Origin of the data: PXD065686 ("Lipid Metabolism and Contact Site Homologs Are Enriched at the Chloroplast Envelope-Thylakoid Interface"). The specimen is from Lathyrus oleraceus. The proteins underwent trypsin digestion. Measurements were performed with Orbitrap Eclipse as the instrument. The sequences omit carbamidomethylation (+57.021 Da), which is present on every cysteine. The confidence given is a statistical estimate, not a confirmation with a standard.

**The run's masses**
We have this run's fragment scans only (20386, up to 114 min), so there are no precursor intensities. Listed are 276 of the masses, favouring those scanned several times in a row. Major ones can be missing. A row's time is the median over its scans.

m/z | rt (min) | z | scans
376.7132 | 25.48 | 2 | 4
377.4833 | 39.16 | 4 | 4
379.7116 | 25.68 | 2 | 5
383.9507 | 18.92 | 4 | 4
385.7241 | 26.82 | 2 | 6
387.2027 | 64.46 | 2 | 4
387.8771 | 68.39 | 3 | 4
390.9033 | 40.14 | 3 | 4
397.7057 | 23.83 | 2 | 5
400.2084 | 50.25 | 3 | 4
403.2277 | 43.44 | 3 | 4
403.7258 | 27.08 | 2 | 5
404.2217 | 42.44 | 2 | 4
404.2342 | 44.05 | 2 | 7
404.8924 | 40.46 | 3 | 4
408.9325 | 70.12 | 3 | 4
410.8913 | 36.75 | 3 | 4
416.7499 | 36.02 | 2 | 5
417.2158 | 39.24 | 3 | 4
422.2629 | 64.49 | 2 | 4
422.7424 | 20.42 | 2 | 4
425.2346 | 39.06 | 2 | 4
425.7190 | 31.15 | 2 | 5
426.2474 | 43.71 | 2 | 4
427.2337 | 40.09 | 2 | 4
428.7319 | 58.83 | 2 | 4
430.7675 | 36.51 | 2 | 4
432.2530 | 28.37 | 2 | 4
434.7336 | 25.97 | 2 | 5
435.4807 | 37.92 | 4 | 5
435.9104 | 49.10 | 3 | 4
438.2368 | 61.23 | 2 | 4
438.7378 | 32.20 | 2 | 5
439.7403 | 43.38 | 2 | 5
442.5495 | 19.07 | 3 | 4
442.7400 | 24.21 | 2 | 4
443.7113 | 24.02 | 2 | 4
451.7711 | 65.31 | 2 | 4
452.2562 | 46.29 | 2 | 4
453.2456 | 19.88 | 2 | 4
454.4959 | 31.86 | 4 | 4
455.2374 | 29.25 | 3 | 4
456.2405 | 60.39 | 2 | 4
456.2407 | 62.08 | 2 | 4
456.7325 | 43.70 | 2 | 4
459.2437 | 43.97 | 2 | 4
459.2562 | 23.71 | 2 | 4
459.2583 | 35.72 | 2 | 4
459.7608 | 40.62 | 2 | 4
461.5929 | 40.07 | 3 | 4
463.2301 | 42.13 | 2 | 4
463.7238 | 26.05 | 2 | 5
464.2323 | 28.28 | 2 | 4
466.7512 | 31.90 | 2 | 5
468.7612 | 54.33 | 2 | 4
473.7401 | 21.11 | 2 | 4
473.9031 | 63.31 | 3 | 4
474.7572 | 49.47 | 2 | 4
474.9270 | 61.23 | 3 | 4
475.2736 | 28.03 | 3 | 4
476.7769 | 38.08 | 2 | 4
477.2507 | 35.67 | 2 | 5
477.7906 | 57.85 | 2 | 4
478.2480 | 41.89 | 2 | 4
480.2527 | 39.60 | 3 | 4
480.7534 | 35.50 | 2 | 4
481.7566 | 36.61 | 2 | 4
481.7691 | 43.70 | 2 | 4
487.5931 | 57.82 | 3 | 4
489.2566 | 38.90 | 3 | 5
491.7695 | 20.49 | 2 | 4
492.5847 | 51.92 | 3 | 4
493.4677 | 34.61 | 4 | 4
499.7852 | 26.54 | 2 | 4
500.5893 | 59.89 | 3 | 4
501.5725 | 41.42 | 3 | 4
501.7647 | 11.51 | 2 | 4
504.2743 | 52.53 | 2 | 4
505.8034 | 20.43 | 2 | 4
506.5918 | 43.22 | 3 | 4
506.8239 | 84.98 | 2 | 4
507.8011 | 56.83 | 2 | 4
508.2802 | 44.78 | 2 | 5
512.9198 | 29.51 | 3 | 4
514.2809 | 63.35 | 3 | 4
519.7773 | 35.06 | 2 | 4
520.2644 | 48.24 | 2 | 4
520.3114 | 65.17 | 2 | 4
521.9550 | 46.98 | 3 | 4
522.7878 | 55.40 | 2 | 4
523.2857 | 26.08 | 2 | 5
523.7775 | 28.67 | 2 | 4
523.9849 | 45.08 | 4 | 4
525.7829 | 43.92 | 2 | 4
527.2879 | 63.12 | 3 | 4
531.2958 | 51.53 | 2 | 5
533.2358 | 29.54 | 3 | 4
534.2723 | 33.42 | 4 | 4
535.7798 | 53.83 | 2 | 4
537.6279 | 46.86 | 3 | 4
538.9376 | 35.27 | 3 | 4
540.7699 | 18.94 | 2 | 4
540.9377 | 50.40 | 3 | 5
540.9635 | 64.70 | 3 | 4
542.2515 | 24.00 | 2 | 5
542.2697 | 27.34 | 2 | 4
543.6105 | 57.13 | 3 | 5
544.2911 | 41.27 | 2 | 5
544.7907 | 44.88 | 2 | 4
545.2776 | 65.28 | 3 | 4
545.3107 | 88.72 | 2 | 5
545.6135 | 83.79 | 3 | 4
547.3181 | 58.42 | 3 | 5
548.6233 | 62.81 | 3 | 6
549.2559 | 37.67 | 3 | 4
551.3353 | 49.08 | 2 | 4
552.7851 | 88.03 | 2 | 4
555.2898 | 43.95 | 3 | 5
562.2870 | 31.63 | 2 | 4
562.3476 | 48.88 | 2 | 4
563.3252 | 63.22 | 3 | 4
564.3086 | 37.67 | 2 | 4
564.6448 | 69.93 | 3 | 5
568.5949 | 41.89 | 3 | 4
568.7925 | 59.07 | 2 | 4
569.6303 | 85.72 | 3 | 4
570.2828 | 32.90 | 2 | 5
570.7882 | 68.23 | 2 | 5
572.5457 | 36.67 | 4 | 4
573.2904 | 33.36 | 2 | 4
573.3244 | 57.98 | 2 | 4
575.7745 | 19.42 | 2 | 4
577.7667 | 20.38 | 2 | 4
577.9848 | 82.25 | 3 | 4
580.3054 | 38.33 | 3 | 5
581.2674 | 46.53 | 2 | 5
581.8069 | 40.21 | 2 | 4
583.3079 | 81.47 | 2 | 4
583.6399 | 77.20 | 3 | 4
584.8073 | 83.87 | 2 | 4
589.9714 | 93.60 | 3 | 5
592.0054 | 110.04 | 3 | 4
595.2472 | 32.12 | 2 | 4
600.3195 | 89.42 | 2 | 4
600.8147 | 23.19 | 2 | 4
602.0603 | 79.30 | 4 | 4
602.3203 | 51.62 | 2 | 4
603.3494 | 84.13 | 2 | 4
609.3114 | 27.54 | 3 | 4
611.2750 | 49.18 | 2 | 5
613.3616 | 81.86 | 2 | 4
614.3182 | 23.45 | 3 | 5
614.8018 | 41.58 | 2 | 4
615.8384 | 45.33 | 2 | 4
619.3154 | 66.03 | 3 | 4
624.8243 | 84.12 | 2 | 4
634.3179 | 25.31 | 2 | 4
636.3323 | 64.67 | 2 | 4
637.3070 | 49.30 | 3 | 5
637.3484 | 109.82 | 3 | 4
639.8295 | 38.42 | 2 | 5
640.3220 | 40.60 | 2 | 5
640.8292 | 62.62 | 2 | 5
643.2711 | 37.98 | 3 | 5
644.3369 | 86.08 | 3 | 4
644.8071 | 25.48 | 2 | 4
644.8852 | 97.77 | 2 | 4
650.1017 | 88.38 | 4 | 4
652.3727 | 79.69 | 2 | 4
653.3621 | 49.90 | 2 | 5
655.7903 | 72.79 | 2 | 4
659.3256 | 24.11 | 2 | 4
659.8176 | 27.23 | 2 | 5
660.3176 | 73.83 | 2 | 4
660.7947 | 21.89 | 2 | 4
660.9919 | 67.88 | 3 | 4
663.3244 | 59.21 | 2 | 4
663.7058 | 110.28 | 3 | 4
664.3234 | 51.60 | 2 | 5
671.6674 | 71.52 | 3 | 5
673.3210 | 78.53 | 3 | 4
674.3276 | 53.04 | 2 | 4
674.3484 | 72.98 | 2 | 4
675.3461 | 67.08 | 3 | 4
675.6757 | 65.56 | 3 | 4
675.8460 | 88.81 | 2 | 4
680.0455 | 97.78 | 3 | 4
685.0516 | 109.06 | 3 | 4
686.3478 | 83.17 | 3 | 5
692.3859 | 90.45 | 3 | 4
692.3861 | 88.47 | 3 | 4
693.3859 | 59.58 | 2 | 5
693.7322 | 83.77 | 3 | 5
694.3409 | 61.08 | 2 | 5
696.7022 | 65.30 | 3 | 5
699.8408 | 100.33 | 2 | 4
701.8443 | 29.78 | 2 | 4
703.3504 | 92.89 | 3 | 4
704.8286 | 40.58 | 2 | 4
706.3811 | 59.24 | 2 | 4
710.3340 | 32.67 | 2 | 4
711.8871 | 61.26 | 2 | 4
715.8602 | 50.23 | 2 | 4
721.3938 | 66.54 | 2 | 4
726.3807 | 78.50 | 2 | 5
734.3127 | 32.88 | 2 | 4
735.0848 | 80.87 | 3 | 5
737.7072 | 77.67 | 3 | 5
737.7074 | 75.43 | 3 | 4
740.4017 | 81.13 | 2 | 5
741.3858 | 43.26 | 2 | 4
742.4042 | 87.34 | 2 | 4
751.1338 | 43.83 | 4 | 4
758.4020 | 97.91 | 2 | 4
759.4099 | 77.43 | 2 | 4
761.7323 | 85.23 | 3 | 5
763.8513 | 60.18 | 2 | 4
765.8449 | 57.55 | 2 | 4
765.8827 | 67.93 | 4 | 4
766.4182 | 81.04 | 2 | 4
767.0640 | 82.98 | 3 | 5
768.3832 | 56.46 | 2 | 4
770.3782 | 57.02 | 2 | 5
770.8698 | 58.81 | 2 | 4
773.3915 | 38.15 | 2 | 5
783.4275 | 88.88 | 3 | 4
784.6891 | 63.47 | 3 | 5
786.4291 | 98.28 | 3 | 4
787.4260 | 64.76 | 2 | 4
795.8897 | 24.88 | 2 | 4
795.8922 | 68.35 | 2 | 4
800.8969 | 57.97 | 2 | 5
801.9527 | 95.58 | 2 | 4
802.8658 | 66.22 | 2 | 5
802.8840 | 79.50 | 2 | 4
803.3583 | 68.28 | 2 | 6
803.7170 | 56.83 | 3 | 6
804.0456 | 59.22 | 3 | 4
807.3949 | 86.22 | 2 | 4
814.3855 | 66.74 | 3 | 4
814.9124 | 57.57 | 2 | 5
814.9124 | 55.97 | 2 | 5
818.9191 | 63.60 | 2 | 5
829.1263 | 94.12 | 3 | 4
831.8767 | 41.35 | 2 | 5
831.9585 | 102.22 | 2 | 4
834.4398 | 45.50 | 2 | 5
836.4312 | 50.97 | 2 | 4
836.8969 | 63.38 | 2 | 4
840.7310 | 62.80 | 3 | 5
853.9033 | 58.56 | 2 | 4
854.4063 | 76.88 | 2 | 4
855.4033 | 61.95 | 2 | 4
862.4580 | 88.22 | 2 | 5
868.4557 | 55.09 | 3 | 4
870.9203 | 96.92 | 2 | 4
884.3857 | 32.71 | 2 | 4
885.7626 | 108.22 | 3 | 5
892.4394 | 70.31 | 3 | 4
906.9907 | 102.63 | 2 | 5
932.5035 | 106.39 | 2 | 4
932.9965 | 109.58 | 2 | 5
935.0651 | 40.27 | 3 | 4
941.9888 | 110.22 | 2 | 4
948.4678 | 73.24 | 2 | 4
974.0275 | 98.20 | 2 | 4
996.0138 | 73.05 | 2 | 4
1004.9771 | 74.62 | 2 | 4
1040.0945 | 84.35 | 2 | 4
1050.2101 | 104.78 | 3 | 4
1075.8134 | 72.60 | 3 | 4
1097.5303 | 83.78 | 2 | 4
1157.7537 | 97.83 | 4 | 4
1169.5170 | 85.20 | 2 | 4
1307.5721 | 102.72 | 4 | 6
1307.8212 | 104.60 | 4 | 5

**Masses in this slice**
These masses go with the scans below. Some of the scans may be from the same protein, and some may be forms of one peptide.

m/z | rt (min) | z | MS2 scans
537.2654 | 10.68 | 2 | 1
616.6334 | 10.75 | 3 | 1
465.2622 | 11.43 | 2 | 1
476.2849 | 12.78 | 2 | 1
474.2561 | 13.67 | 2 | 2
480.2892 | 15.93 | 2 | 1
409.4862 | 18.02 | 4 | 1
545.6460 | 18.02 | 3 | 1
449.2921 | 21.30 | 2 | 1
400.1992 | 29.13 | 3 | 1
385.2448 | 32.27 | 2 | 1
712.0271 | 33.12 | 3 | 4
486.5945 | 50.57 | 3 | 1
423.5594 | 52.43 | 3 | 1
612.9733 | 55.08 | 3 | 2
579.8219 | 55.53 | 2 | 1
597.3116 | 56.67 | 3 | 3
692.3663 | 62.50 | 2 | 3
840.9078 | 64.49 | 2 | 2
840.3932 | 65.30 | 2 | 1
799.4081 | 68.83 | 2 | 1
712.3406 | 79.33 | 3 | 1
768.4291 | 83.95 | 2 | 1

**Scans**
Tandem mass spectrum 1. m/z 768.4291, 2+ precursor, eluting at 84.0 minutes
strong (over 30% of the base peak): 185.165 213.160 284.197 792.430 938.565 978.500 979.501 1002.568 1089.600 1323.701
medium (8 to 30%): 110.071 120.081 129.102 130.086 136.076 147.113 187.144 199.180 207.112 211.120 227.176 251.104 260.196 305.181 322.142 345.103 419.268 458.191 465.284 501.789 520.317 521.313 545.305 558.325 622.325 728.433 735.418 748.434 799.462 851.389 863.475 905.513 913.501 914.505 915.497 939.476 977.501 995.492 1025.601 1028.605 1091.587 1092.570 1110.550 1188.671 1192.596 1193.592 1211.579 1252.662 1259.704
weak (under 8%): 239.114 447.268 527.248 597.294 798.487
Interpretation: VIAYSPLGLGM[+15.9949]LTGK, 99%
Peak labels: y1-H2O at 129.102, y1-NH3 at 130.086, immonium Y at 136.076, y1 at 147.113, a2 at 185.165, b2 at 213.160, int YS at 251.104, b3 at 284.197, y3 at 305.181, int AYS at 322.142, a4 at 419.268, b4 at 447.268, y10^2 at 501.789, y11^2 at 545.305, y6-CH4SO at 558.325, y6 at 622.325, y8-CH4SO at 728.433, y7 at 735.418, y8 at 792.430, y9 at 905.513, y10-CH4SO at 938.565, y10 at 1002.568, y11-CH4SO at 1025.601, y11 at 1089.600, y12-CH4SO at 1188.671, y12 at 1252.662, y13-CH4SO at 1259.704, y13 at 1323.701
Looks chimeric with: IITHPNFNGNTLDNDIM[+15.9949]LIK, charge 3, m/z 767.06; its peaks: b2 at 227.176, y2 at 260.196, b4 at 465.284, y4 at 520.317, y6 at 748.434, y8 at 977.501

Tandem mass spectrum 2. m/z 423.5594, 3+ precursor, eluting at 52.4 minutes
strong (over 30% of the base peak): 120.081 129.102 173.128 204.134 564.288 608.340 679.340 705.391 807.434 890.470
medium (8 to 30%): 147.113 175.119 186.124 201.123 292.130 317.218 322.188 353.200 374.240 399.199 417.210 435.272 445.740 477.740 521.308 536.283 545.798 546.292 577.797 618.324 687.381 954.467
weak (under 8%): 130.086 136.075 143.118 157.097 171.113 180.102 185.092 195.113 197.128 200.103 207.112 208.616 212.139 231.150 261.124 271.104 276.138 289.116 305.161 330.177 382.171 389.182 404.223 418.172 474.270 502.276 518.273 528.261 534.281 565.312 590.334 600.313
Interpretation: KSGGSFPSFGLGK, 99%
Peak labels: immonium F at 120.081, y1-H2O at 129.102, y1-NH3 at 130.086, int GL-CO at 143.118, y1 at 147.113, int PS-CO at 157.097, int GL at 171.113, int PS at 185.092, y2-H2O at 186.124, b5-H2O^2 at 200.103, y2 at 204.134, int SGGS at 289.116, int GSF at 292.130, y3 at 317.218, b4 at 330.177, y7^2 at 353.200, y4 at 374.240, int GSFP at 389.182, b5-H2O at 399.199, b5 at 417.210, y5 at 521.308, y6-H2O at 590.334, y6 at 608.340, y7-H2O at 687.381, y7 at 705.391
Looks chimeric with: ISIM[+15.9949]KDELFR, charge 3, m/z 423.23; its peaks: y1 at 175.119, b2 at 201.123, y2 at 322.188, y3 at 435.272, y5 at 679.340, y6 at 807.434, y7 at 954.467

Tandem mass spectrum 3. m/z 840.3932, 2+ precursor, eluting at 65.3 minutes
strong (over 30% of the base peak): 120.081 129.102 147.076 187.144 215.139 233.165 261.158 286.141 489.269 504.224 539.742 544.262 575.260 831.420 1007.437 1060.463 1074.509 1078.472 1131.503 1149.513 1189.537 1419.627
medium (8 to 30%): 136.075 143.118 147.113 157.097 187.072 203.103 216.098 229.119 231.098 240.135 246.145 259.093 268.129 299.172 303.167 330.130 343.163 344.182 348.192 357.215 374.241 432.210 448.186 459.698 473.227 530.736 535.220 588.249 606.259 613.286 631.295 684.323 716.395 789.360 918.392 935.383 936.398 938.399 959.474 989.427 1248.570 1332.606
Interpretation: TLEEASASM[+15.9949]AAAVEGVGA, 99%
Peak labels: y2 at 147.076, a2 at 187.144, b2 at 215.139, y3 at 246.145, int VEG-H2O at 268.129, int VEG at 286.141, y4 at 303.167, int EEA at 330.130, int EGVG at 343.163, b3 at 344.182, y5 at 432.210, b4 at 473.227, b5 at 544.262, b6-H2O at 613.286, b6 at 631.295, b7-H2O at 684.323, b8 at 789.360, b9-H2O at 918.392, b9 at 936.398, b10-H2O at 989.427, b10 at 1007.437, b11-H2O at 1060.463, b11 at 1078.472, b12-H2O at 1131.503, b12 at 1149.513, b13 at 1248.570

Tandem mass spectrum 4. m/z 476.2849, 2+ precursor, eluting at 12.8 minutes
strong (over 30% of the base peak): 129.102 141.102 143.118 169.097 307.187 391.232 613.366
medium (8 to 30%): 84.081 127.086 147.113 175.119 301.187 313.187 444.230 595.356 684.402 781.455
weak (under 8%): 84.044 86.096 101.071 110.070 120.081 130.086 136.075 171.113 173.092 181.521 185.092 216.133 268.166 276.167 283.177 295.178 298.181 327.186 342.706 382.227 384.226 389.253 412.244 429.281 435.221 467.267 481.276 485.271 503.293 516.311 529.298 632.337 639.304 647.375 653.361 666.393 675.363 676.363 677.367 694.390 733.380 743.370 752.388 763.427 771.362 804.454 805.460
Interpretation: AVPAPSKPGK, 99%
Peak labels: immonium K-NH3 at 84.081, y1-H2O at 129.102, y1-NH3 at 130.086, int PA-CO at 141.102, a2 at 143.118, y1 at 147.113, int PA at 169.097, b2 at 171.113, int PS at 185.092, int SK at 216.133, b3 at 268.166, y3-H2O at 283.177, int PSK-H2O at 295.178, y6-H2O^2 at 298.181, y3 at 301.187, y6^2 at 307.187, int PSK at 313.187, y7^2 at 342.706, y8-H2O^2 at 382.227, int APSK at 384.226, y8^2 at 391.232, y4 at 429.281, int PAPSK at 481.276, y5 at 516.311, y6-H2O at 595.356, y6 at 613.366, y7-H2O at 666.393, y7 at 684.402, y8 at 781.455, b9 at 805.460

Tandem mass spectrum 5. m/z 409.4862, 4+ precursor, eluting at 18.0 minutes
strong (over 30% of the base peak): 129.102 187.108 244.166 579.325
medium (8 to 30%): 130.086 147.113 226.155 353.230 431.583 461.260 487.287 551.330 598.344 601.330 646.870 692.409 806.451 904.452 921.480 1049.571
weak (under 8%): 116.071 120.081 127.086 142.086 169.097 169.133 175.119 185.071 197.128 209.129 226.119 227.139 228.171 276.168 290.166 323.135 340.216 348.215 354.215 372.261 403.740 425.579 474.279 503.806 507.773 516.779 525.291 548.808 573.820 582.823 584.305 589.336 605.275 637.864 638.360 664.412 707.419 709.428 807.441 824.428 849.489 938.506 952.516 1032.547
Interpretation: DVKPVRPEINDKPK, 95%; or PVRPEINDKPKDVK, 5%
Different peptides fit this precursor.
Peak labels, taking the likeliest candidate: y1-H2O at 129.102, y1-NH3 at 130.086, y1 at 147.113, a2 at 187.108, y2-H2O at 226.155, y2-NH3 at 227.139, y2 at 244.166, b6^2 at 348.215, int PVR at 353.230, y3 at 372.261, y11^3 at 431.583, b8^2 at 461.260, y12^3 at 474.279, y4 at 487.287, y9^2 at 548.808, int PVRPE at 579.325, y5-NH3 at 584.305, y10-H2O^2 at 589.336, y10^2 at 598.344, y5 at 601.330, y11-H2O^2 at 637.864, y11-NH3^2 at 638.360, y11^2 at 646.870, int PVRPEI at 692.409

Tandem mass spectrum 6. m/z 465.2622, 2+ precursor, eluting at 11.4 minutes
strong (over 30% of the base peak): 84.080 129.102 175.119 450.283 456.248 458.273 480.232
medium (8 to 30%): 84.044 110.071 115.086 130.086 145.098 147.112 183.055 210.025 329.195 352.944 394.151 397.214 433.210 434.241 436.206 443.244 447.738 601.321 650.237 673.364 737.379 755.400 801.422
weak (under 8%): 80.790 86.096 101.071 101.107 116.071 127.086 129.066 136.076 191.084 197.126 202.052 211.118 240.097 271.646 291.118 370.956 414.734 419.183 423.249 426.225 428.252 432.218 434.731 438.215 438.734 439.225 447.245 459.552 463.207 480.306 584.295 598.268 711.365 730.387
Interpretation: KGATSGVGPR, 90%
Peak labels: immonium K-NH3 at 84.080, a1 at 101.107, y1 at 175.119, y3 at 329.195, precursor-H2O^2 at 456.248, b7-NH3 at 584.295, b7 at 601.321, y7 at 673.364, b9 at 755.400, y9 at 801.422

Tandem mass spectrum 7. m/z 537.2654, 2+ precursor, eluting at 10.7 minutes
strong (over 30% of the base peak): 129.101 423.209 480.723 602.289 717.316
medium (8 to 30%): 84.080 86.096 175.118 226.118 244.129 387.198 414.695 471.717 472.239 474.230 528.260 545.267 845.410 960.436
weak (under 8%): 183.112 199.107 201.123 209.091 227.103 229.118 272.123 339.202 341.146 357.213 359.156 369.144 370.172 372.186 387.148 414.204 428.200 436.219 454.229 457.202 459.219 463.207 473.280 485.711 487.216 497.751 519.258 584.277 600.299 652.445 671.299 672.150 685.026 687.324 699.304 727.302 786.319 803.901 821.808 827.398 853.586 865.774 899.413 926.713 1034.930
Interpretation: IDKDGASPDR, 99%
Peak labels: immonium K-NH3 at 84.080, immonium L/I at 86.096, y1 at 175.118, a2 at 201.123, b2 at 229.118, int DK at 244.129, b3-H2O at 339.202, b3 at 357.213, int DKD at 359.156, y3-NH3 at 370.172, int KDGA at 372.186, y3 at 387.198, y8-H2O^2 at 414.204, y8-NH3^2 at 414.695, y8^2 at 423.209, b4-H2O at 454.229, y4-NH3 at 457.202, y9-H2O^2 at 471.717, b4 at 472.239, y4 at 474.230, y9^2 at 480.723, precursor-H2O^2 at 528.260, y5 at 545.267, y6-H2O at 584.277, b6 at 600.299, y6 at 602.289, b7 at 687.324, y7-H2O at 699.304, y7 at 717.316, y8-H2O at 827.398, y8 at 845.410, b9 at 899.413, y9 at 960.436

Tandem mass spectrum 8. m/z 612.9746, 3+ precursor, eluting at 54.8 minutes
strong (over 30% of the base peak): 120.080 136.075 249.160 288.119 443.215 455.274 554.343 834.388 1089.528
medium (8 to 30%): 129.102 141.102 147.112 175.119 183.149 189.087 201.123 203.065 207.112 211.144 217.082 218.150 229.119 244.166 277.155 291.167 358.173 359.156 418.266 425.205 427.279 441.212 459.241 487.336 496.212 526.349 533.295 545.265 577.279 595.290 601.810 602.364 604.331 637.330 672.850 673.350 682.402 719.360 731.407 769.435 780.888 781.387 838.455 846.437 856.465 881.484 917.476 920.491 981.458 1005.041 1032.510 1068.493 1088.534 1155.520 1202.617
Interpretation: RLNAVQSSFDDADSIAK, 99%
Peak labels: immonium F at 120.080, y1-H2O at 129.102, y1 at 147.112, y2-NH3 at 201.123, y2 at 218.150, y4 at 418.266, a4 at 427.279, b4 at 455.274, a5 at 526.349, y5 at 533.295, b5 at 554.343, y6 at 604.331, b6 at 682.402, y7 at 719.360, b7 at 769.435, y8 at 834.388, b8-H2O at 838.455, b8 at 856.465, y9 at 981.458, y10 at 1068.493, y11 at 1155.520

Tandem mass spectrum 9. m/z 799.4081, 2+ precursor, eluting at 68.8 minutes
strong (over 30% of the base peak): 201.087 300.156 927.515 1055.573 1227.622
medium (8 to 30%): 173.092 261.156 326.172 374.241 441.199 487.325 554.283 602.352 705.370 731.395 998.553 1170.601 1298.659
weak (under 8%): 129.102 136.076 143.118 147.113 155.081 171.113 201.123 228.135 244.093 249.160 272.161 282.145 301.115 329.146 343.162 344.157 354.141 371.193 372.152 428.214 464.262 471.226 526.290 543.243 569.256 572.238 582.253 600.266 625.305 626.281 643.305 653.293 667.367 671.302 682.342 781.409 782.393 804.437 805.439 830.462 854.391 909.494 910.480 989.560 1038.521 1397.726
Interpretation: AEVAGN[+0.9840]GAPVEDILNK, 99%
Peak labels: y1-H2O at 129.102, int VA-CO at 143.118, y1 at 147.113, int VA at 171.113, a2 at 173.092, b2 at 201.087, int LN at 228.135, int AGN[+0.9840] at 244.093, y2 at 261.156, a3 at 272.161, b3-H2O at 282.145, b3 at 300.156, int AGN[+0.9840]G at 301.115, int PVE at 326.172, int VAGN[+0.9840] at 343.162, b4 at 371.193, y3 at 374.241, b5 at 428.214, int PVED at 441.199, y8^2 at 464.262, y4 at 487.325, b6 at 543.243, int PVEDI at 554.283, b7-H2O at 582.253, b7 at 600.266, y5 at 602.352, a8 at 643.305, b8-H2O at 653.293, int PVEDIL at 667.367, b8 at 671.302, y6 at 731.395, y7 at 830.462, y8 at 927.515, y9 at 998.553, y10 at 1055.573, y11 at 1170.601, y12 at 1227.622, y13 at 1298.659, y14 at 1397.726

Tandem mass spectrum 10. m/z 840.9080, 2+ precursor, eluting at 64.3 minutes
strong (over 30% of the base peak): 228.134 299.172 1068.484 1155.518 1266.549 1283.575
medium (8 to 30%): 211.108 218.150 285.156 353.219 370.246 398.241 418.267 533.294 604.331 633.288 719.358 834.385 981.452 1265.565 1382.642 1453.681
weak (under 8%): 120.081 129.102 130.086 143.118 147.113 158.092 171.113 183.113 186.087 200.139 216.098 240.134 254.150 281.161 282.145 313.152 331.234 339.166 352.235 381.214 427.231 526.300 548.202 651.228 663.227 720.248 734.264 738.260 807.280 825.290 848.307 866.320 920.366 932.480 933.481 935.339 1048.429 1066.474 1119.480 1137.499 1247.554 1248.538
Compared with scan 8, the neutral mass is about 156.10 Da lighter. Shared peaks include scan 8's y4, y5, y6, y7, y8, y9, y10 and y11. Moved by the same mass: that scan's b4 to 299.172 (b3 here), b5 to 398.241 (b4 here), b6 to 526.300 (b5 here).
Interpretation: LNAVQSSFDDADSIAK, 99%
Peak labels: immonium F at 120.081, y1-H2O at 129.102, y1-NH3 at 130.086, int AV-CO at 143.118, y1 at 147.113, int NA-CO at 158.092, int AV at 171.113, int NA at 186.087, a2 at 200.139, b2-NH3 at 211.108, int QS at 216.098, y2 at 218.150, b2 at 228.134, b3-H2O at 281.161, b3-NH3 at 282.145, int NAV at 285.156, b3 at 299.172, y3 at 331.234, a4 at 370.246, b4-NH3 at 381.214, b4 at 398.241, y4 at 418.267, b5 at 526.300, y5 at 533.294, y6 at 604.331, y12-H2O^2 at 633.288, y7 at 719.358, y8 at 834.385, y9 at 981.452, y10 at 1068.484, y11-H2O at 1137.499, y11 at 1155.518, y12-H2O at 1265.565, y12-NH3 at 1266.549, y12 at 1283.575, y13 at 1382.642, y14 at 1453.681

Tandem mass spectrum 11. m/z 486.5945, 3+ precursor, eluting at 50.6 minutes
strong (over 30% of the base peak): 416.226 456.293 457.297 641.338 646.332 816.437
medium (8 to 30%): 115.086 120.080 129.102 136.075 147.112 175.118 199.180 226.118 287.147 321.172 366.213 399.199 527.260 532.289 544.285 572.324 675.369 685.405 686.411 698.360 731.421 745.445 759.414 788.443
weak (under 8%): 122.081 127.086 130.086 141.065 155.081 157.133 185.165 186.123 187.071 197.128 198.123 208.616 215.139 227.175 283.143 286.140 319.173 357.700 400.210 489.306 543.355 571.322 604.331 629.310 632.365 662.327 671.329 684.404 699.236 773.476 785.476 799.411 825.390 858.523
Interpretation: unknown
Some peaks fit a peptide that may have been co-isolated: FRLDNLGPQPGSR, charge 3, m/z 486.26; its peaks: y1 at 175.118, y3 at 319.173, y4 at 416.226, b4 at 532.289, y5 at 544.285, y6 at 641.338, b5 at 646.332, y7 at 698.360, b6 at 759.414, b7 at 816.437

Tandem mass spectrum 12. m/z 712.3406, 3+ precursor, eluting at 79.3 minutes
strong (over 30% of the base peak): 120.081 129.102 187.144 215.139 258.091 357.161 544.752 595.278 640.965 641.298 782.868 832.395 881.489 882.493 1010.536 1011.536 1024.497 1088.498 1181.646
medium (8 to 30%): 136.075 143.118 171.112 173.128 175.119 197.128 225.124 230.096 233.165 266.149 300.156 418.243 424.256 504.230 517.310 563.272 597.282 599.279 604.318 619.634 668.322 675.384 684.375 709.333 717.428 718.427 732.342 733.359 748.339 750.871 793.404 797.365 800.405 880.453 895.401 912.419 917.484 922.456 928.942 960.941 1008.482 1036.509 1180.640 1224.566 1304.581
Interpretation: TLPCVFLDTPGHEAFGAM[+15.9949]R, 99%
Peak labels: immonium F at 120.081, y1 at 175.119, a2 at 187.144, b2-H2O at 197.128, b2 at 215.139, int PCV at 357.161, int PCVF at 504.230, y10^2 at 544.752, y11^2 at 595.278, y5 at 597.282, y6-CH4SO at 604.318, y17^3 at 640.965, y17^3 isotope at 641.298, y6 at 668.322, y13^2 at 709.333, int PCVFLD at 732.342, y14-CH4SO^2 at 750.871, y14^2 at 782.868, y7 at 797.365, y15-CH4SO^2 at 800.405, y15^2 at 832.395, y16^2 at 912.419, y17-CH4SO^2 at 928.942, y17^2 at 960.941, y18-H2O^2 at 1008.482, y10-CH4SO at 1024.497, y10 at 1088.498, y12 at 1304.581
Looks chimeric with: ELGLEYTVVSVGR, charge 2, m/z 711.39; its peaks: b3 at 300.156, y4 at 418.243, y5 at 517.310, y7 at 717.428

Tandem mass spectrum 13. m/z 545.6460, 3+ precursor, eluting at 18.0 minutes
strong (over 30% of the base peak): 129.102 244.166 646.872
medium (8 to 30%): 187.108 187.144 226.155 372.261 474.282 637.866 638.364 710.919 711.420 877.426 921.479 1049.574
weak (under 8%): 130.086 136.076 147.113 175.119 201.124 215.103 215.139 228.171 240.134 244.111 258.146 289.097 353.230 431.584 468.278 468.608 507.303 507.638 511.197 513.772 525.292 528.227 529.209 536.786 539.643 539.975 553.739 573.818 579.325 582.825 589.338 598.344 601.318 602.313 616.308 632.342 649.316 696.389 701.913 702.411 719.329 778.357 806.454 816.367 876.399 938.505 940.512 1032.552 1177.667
Same neutral mass as scan 5, in a different charge state and at about the same time. The peaks in common include that scan's y1, y2, y3, y10^2, y11^2, y11^3 and y12^3.
Interpretation: DVKPVRPEINDKPK, 99%
Peak labels: y1-H2O at 129.102, y1-NH3 at 130.086, y1 at 147.113, a2 at 187.108, b2 at 215.103, y2-H2O at 226.155, int VK at 228.171, y2 at 244.166, int PVR at 353.230, y3 at 372.261, y11^3 at 431.584, y12^3 at 474.282, y13^3 at 507.303, y13^3 isotope at 507.638, precursor-H2O^3 at 539.643, precursor-NH3^3 at 539.975, int PVRPE at 579.325, y10-H2O^2 at 589.338, y10^2 at 598.344, b11^2 at 632.342, y11-H2O^2 at 637.866, y11-NH3^2 at 638.364, y11^2 at 646.872, b12^2 at 696.389, y12-H2O^2 at 701.913, y12-NH3^2 at 702.411, y12^2 at 710.919, y12^2 isotope at 711.420, y8 at 940.512, y10-H2O at 1177.667

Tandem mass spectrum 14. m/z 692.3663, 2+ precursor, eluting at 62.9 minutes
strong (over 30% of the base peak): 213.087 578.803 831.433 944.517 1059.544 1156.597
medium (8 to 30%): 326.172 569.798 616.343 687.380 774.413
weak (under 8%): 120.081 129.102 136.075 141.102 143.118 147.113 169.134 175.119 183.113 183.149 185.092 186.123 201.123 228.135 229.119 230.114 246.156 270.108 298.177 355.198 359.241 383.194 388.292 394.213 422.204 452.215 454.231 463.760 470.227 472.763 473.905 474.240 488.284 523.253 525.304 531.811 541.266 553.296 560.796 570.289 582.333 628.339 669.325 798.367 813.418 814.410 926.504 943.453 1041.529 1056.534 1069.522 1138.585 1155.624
Interpretation: AGVPDLGSAQELAR, 99%
Peak labels: y1 at 175.119, int PD-CO at 185.092, int DL-CO at 201.123, int PD at 213.087, b3 at 228.135, int DL at 229.119, y2 at 246.156, int PDL at 326.172, y3 at 359.241, int PDLG at 383.194, b5-H2O at 422.204, y9-H2O^2 at 463.760, int PDLGS at 470.227, y9^2 at 472.763, y4 at 488.284, a6 at 525.304, int PDLGSA at 541.266, b6 at 553.296, y11-H2O^2 at 569.798, y11-NH3^2 at 570.289, y11^2 at 578.803, y5 at 616.343, y12^2 at 628.339, y6 at 687.380, y7 at 774.413, y8-H2O at 813.418, y8-NH3 at 814.410, y8 at 831.433, y9-H2O at 926.504, y9 at 944.517, y10-H2O at 1041.529, y10 at 1059.544, b12 at 1138.585, y11 at 1156.597

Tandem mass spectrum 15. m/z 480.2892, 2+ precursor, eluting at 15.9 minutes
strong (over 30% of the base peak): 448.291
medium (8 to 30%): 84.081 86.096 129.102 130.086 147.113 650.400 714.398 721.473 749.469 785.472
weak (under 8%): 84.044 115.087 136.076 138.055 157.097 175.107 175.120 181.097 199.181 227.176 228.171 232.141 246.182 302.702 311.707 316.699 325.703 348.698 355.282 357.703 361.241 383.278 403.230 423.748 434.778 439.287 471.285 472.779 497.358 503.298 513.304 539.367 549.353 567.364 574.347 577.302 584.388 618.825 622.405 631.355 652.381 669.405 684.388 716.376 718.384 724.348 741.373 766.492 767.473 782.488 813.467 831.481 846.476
Interpretation: LLRPSM[+15.9949]VK, 99%
Peak labels: immonium K-NH3 at 84.081, immonium L/I at 86.096, y1-H2O at 129.102, y1-NH3 at 130.086, y1 at 147.113, a2 at 199.181, b2 at 227.176, y2-H2O at 228.171, y2 at 246.182, b6-H2O^2 at 348.698, a3 at 355.282, b6^2 at 357.703, b3 at 383.278, y7^2 at 423.748, precursor-CH4SO^2 at 448.291, precursor-H2O^2 at 471.285, y5-CH4SO at 513.304, a5 at 539.367, b5-H2O at 549.353, b5 at 567.364, y5 at 577.302, b6-CH4SO at 650.400, y6-CH4SO at 669.405, b6 at 714.398, y6-NH3 at 716.376, b7-CH4SO at 749.469, y7-CH4SO at 782.488, a7 at 785.472, b7 at 813.467

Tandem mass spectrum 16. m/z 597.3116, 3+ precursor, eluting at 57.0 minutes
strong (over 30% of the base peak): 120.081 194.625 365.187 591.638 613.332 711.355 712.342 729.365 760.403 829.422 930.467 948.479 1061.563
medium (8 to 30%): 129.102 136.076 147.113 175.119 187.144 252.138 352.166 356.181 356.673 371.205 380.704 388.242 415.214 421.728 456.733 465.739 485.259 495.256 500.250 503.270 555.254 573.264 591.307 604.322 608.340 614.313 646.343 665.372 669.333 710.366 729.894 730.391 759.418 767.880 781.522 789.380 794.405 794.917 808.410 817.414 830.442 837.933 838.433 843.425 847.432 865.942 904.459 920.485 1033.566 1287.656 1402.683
Interpretation: RVDELFSTIPEDGRR, 99%
Peak labels: b2-NH3^2 at 120.081, y1 at 175.119, y3^2 at 194.625, y4^2 at 252.138, y6-H2O^2 at 356.181, y6-NH3^2 at 356.673, y6^2 at 365.187, b3 at 371.205, b6^2 at 380.704, y3 at 388.242, b7-H2O^2 at 415.214, y7^2 at 421.728, b8-H2O^2 at 465.739, y4-H2O at 485.259, b4 at 500.250, y4 at 503.270, int PEDGR at 555.254, precursor-H2O^3 at 591.307, precursor-NH3^3 at 591.638, b5 at 613.332, y12^2 at 710.366, y6-H2O at 711.355, y6-NH3 at 712.342, y6 at 729.365, b6 at 760.403, y13^2 at 767.880, b14^2 at 808.410, y14^2 at 817.414, b7-H2O at 829.422, b7 at 847.432, a8 at 920.485, b8-H2O at 930.467, b8 at 948.479, a9 at 1033.566, b9 at 1061.563, b11 at 1287.656, b12 at 1402.683

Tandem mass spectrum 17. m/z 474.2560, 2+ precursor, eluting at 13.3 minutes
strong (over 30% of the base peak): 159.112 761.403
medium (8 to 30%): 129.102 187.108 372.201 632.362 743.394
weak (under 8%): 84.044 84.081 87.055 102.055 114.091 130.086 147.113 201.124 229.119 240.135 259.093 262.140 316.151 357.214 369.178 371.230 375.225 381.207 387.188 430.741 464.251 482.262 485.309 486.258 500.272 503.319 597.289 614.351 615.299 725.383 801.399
Interpretation: SVEEKLDK, 99%
Peak labels: immonium E-H2O at 84.044, immonium K-NH3 at 84.081, immonium E at 102.055, y1-H2O at 129.102, y1-NH3 at 130.086, y1 at 147.113, a2 at 159.112, b2 at 187.108, int VE-CO at 201.124, int VE at 229.119, int EE at 259.093, y2 at 262.140, b3 at 316.151, y3-H2O at 357.214, int EEK-H2O at 369.178, int EKL at 371.230, y6-H2O^2 at 372.201, y3 at 375.225, y6^2 at 381.207, int EEK at 387.188, y7^2 at 430.741, y4-H2O at 485.309, int VEEK at 486.258, int EEKL at 500.272, y4 at 503.319, y5-H2O at 614.351, y5 at 632.362, y6-H2O at 743.394, y6 at 761.403, b7 at 801.399

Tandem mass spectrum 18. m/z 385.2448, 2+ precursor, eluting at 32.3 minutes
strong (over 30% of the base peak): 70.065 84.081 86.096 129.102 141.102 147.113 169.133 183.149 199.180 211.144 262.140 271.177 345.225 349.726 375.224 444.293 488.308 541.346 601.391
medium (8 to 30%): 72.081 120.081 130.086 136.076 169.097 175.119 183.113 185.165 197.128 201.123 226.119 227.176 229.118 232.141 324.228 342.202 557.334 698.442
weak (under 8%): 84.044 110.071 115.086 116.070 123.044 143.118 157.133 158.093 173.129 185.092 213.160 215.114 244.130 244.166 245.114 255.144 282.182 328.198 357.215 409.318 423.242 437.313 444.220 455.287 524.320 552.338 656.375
Interpretation: APILIDK, 99%
Peak labels: immonium P at 70.065, immonium K-NH3 at 84.081, immonium L/I at 86.096, y1-H2O at 129.102, y1-NH3 at 130.086, a2 at 141.102, y1 at 147.113, b2 at 169.097, int PI-CO at 183.149, int IL-CO at 199.180, int ID-CO at 201.123, int PI at 211.144, int IL at 227.176, int ID at 229.118, y2-H2O at 244.130, y2-NH3 at 245.114, y2 at 262.140, b3 at 282.182, int PIL at 324.228, int LID at 342.202, y6^2 at 349.726, y3-H2O at 357.215, y3 at 375.224, int PILI at 437.313, int ILID at 455.287, y4 at 488.308, int PILID at 552.338, y5 at 601.391, y6 at 698.442

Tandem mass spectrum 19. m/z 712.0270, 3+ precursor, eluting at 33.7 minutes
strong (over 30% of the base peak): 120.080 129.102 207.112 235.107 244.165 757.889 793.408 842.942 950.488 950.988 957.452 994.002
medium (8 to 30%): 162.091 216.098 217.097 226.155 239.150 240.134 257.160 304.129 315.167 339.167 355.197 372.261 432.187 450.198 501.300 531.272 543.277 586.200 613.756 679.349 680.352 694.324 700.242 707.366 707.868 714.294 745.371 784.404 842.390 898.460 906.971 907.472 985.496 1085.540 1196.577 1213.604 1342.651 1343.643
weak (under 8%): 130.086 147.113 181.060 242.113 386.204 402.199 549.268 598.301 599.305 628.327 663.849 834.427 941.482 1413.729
Interpretation: FSSQVATSIQKPDEDEKPK, 99%
Peak labels: immonium F at 120.080, y1-H2O at 129.102, y1-NH3 at 130.086, y1 at 147.113, a2 at 207.112, int SQ at 216.098, b2-H2O at 217.097, y2-H2O at 226.155, b2 at 235.107, y2 at 244.165, int QK at 257.160, b3-H2O at 304.129, int SQV at 315.167, int EKP at 355.197, y3 at 372.261, int SQVA at 386.204, int SSQV at 402.199, b4-H2O at 432.187, b4 at 450.198, y4 at 501.300, y9^2 at 543.277, b5 at 549.268, int PDEDE at 586.200, y10-H2O^2 at 598.301, y5-NH3 at 599.305, y11^2 at 663.849, y12^2 at 707.366, y12^2 isotope at 707.868, int PDEDEK at 714.294, y6 at 745.371, y13^2 at 757.889, y14-H2O^2 at 784.404, y14^2 at 793.408, y15-NH3^2 at 834.427, y7-H2O at 842.390, y15^2 at 842.942, y16-NH3^2 at 898.460, y16^2 at 906.971, y16^2 isotope at 907.472, y17-H2O^2 at 941.482, y17^2 at 950.488, y17^2 isotope at 950.988, y8 at 957.452, y18^2 at 994.002, y9 at 1085.540, y10-NH3 at 1196.577, y10 at 1213.604, y12 at 1413.729

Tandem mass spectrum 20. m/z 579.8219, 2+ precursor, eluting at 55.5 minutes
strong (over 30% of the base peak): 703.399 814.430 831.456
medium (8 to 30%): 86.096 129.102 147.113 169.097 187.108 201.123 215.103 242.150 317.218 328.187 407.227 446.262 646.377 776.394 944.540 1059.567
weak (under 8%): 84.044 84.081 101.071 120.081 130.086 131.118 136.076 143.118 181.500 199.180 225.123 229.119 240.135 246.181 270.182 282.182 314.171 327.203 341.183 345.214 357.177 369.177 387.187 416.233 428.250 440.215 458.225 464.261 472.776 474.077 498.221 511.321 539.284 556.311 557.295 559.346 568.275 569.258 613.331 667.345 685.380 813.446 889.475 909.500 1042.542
Interpretation: VDLQGSIEAVK, 99%
Peak labels: immonium E-H2O at 84.044, immonium K-NH3 at 84.081, immonium L/I at 86.096, immonium Q at 101.071, y1-H2O at 129.102, y1-NH3 at 130.086, y1 at 147.113, a2 at 187.108, int SI at 201.123, b2 at 215.103, int DL at 229.119, int LQ at 242.150, y2 at 246.181, int IEA at 314.171, y3 at 317.218, b3 at 328.187, int DLQ at 357.177, int GSIE at 387.187, y8-H2O^2 at 407.227, y8^2 at 416.233, y4-H2O at 428.250, y4 at 446.262, y9-NH3^2 at 464.261, y9^2 at 472.776, y5 at 559.346, y6 at 646.377, y7 at 703.399, y8-H2O at 813.446, y8-NH3 at 814.430, y8 at 831.456, y9 at 944.540, y10-NH3 at 1042.542, y10 at 1059.567

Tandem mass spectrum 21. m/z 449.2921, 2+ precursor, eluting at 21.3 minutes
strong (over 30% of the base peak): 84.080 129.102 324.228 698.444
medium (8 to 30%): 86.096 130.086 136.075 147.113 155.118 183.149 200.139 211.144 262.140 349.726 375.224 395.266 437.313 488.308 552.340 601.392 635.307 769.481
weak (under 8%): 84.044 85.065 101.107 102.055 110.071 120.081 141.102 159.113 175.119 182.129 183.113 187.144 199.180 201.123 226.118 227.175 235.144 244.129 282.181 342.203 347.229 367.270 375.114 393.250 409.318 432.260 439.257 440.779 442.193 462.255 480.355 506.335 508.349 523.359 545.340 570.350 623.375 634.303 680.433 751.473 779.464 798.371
Against scan 18, this peptide measures about 128.09 Da heavier. Recurring here: that scan's y1, y2, y3, y4, y5, y6 and y6^2.
Interpretation: KAPILIDK, 99%
Peak labels: immonium K-NH3 at 84.080, immonium L/I at 86.096, a1 at 101.107, y1-H2O at 129.102, y1-NH3 at 130.086, y1 at 147.113, b2-H2O at 182.129, b2-NH3 at 183.113, int PI-CO at 183.149, int IL-CO at 199.180, b2 at 200.139, int PI at 211.144, int IL at 227.175, y2-H2O at 244.129, y2 at 262.140, int API at 282.181, int PIL at 324.228, int LID at 342.203, y6^2 at 349.726, y3 at 375.224, b4-NH3 at 393.250, int APIL at 395.266, int PILI at 437.313, precursor-NH3^2 at 440.779, y4 at 488.308, b5-NH3 at 506.335, b5 at 523.359, int PILID at 552.340, y5 at 601.392, y6-H2O at 680.433, y6 at 698.444, b7 at 751.473, y7 at 769.481

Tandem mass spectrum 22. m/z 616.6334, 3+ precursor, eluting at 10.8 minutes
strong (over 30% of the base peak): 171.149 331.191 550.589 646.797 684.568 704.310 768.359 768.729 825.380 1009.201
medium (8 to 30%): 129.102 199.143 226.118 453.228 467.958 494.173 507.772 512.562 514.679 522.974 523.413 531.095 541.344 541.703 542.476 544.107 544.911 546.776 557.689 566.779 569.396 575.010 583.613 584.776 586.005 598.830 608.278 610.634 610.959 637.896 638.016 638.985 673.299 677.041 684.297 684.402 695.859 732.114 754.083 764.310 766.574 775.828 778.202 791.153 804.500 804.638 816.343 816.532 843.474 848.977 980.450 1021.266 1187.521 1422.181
Interpretation: VVNKDGNTDEDTRGTAR, 90%
Peak labels: a2 at 171.149, b2 at 199.143, y6^2 at 331.191, y8^2 at 453.228, y15^3 at 550.589, y16^3 at 583.613, precursor-H2O^3 at 610.634, precursor-NH3^3 at 610.959, y12^2 at 646.797, y13^2 at 704.310, y14^2 at 768.359, y15^2 at 825.380, b11 at 1187.521

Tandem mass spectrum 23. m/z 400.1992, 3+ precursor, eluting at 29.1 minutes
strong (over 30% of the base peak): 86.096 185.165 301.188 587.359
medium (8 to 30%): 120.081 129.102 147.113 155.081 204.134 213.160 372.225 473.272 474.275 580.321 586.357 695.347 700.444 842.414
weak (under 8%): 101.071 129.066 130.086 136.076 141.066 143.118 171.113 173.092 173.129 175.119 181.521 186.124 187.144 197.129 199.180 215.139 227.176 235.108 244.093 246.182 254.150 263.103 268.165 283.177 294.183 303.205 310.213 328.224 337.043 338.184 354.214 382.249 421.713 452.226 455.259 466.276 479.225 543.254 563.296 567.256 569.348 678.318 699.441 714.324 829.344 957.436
Interpretation: IGADFDNYRK, 99%
Peak labels: immonium L/I at 86.096, immonium F at 120.081, y1-H2O at 129.102, y1-NH3 at 130.086, immonium Y at 136.076, a2 at 143.118, y1 at 147.113, b2 at 171.113, int GAD at 244.093, y6^2 at 421.713, y3 at 466.276, y7^2 at 479.225, y9^2 at 543.254, y4-NH3 at 563.296, y4 at 580.321, y5-NH3 at 678.318, y5 at 695.347, y6 at 842.414, y7 at 957.436
Looks chimeric with: VLITAPGK, charge 2, m/z 399.76; its peaks: y2 at 204.134, b2 at 213.160, y3 at 301.188, y4 at 372.225, y5 at 473.272, y6 at 586.357, y7 at 699.441

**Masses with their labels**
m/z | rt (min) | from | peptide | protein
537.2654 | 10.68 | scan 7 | IDKDGASPDR | Translation initiation factor IF-2, chloroplastic (A0A9D4YJ53)
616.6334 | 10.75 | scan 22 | VVNKDGNTDEDTRGTAR | Translation initiation factor IF-2, chloroplastic (A0A9D4YJ53)
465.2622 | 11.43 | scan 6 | KGATSGVGPR | Translation initiation factor IF-2, chloroplastic (A0A9D4YJ53)
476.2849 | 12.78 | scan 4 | AVPAPSKPGK | Translation initiation factor IF-2, chloroplastic (A0A9D4YJ53)
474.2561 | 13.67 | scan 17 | SVEEKLDK | Rhodanese domain-containing protein (A0A9D4WPK6)
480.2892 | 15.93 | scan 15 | LLRPSM[+15.9949]VK | GrpE protein homolog (A0A9D4XVC0)
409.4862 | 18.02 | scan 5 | DVKPVRPEINDKPK | Translation initiation factor IF-2, chloroplastic (A0A9D4YJ53)
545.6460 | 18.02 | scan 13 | DVKPVRPEINDKPK | Translation initiation factor IF-2, chloroplastic (A0A9D4YJ53)
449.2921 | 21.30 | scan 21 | KAPILIDK | Translation initiation factor IF-2, chloroplastic (A0A9D4YJ53)
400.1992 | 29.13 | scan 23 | IGADFDNYRK | GrpE protein homolog (A0A9D4XVC0)
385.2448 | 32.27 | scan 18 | APILIDK | Translation initiation factor IF-2, chloroplastic (A0A9D4YJ53)
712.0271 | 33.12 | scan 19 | FSSQVATSIQKPDEDEKPK | NAD(P)-binding domain-containing protein (A0A9D4ZZT6)
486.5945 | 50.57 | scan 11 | unlabelled | -
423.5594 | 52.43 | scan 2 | KSGGSFPSFGLGK | NAD(P)-binding domain-containing protein (A0A9D4ZZT6)
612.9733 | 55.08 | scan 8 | RLNAVQSSFDDADSIAK | NAD(P)-binding domain-containing protein (A0A9D4ZZT6)
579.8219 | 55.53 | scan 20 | VDLQGSIEAVK | Translation initiation factor IF-2, chloroplastic (A0A9D4YJ53)
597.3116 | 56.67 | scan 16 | RVDELFSTIPEDGRR | NAD(P)-binding domain-containing protein (A0A9D4ZZT6)
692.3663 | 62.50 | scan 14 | AGVPDLGSAQELAR | NAD(P)-binding domain-containing protein (A0A9D4ZZT6)
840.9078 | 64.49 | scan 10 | LNAVQSSFDDADSIAK | NAD(P)-binding domain-containing protein (A0A9D4ZZT6)
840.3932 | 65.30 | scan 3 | TLEEASASM[+15.9949]AAAVEGVGA | Translation initiation factor IF-2, chloroplastic (A0A9D4YJ53)
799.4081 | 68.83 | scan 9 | AEVAGN[+0.9840]GAPVEDILNK | NAD(P)-binding domain-containing protein (A0A9D4ZZT6)
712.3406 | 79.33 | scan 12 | TLPCVFLDTPGHEAFGAM[+15.9949]R | Translation initiation factor IF-2, chloroplastic (A0A9D4YJ53)
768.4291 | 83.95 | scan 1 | VIAYSPLGLGM[+15.9949]LTGK | Pyridoxine 4-dehydrogenase (A0A9D4WPL1)

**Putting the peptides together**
- Scans 2, 8, 9, 10, 14, 16 and 19: 7 peptides of NAD(P)-binding domain-containing protein (KIW84_075688, A0A9D4ZZT6). These scans cover residues 38-50, 137-150, 165-181, 343-357, 392-407 and 420-438 of its 503 residues.
- Scans 3, 4, 5, 6, 7, 12, 13, 18, 20, 21 and 22: 10 peptides of Translation initiation factor IF-2, chloroplastic (KIW84_010146, A0A9D4YJ53). These scans cover residues 180-193, 308-315, 330-339, 353-362, 366-382, 547-565, 610-619, 813-823 and 1005-1022 of its 1022 residues.
- Scans 15 and 23: 2 peptides of GrpE protein homolog (KIW84_032845, A0A9D4XVC0). These scans cover residues 166-175 and 285-292 of its 329 residues.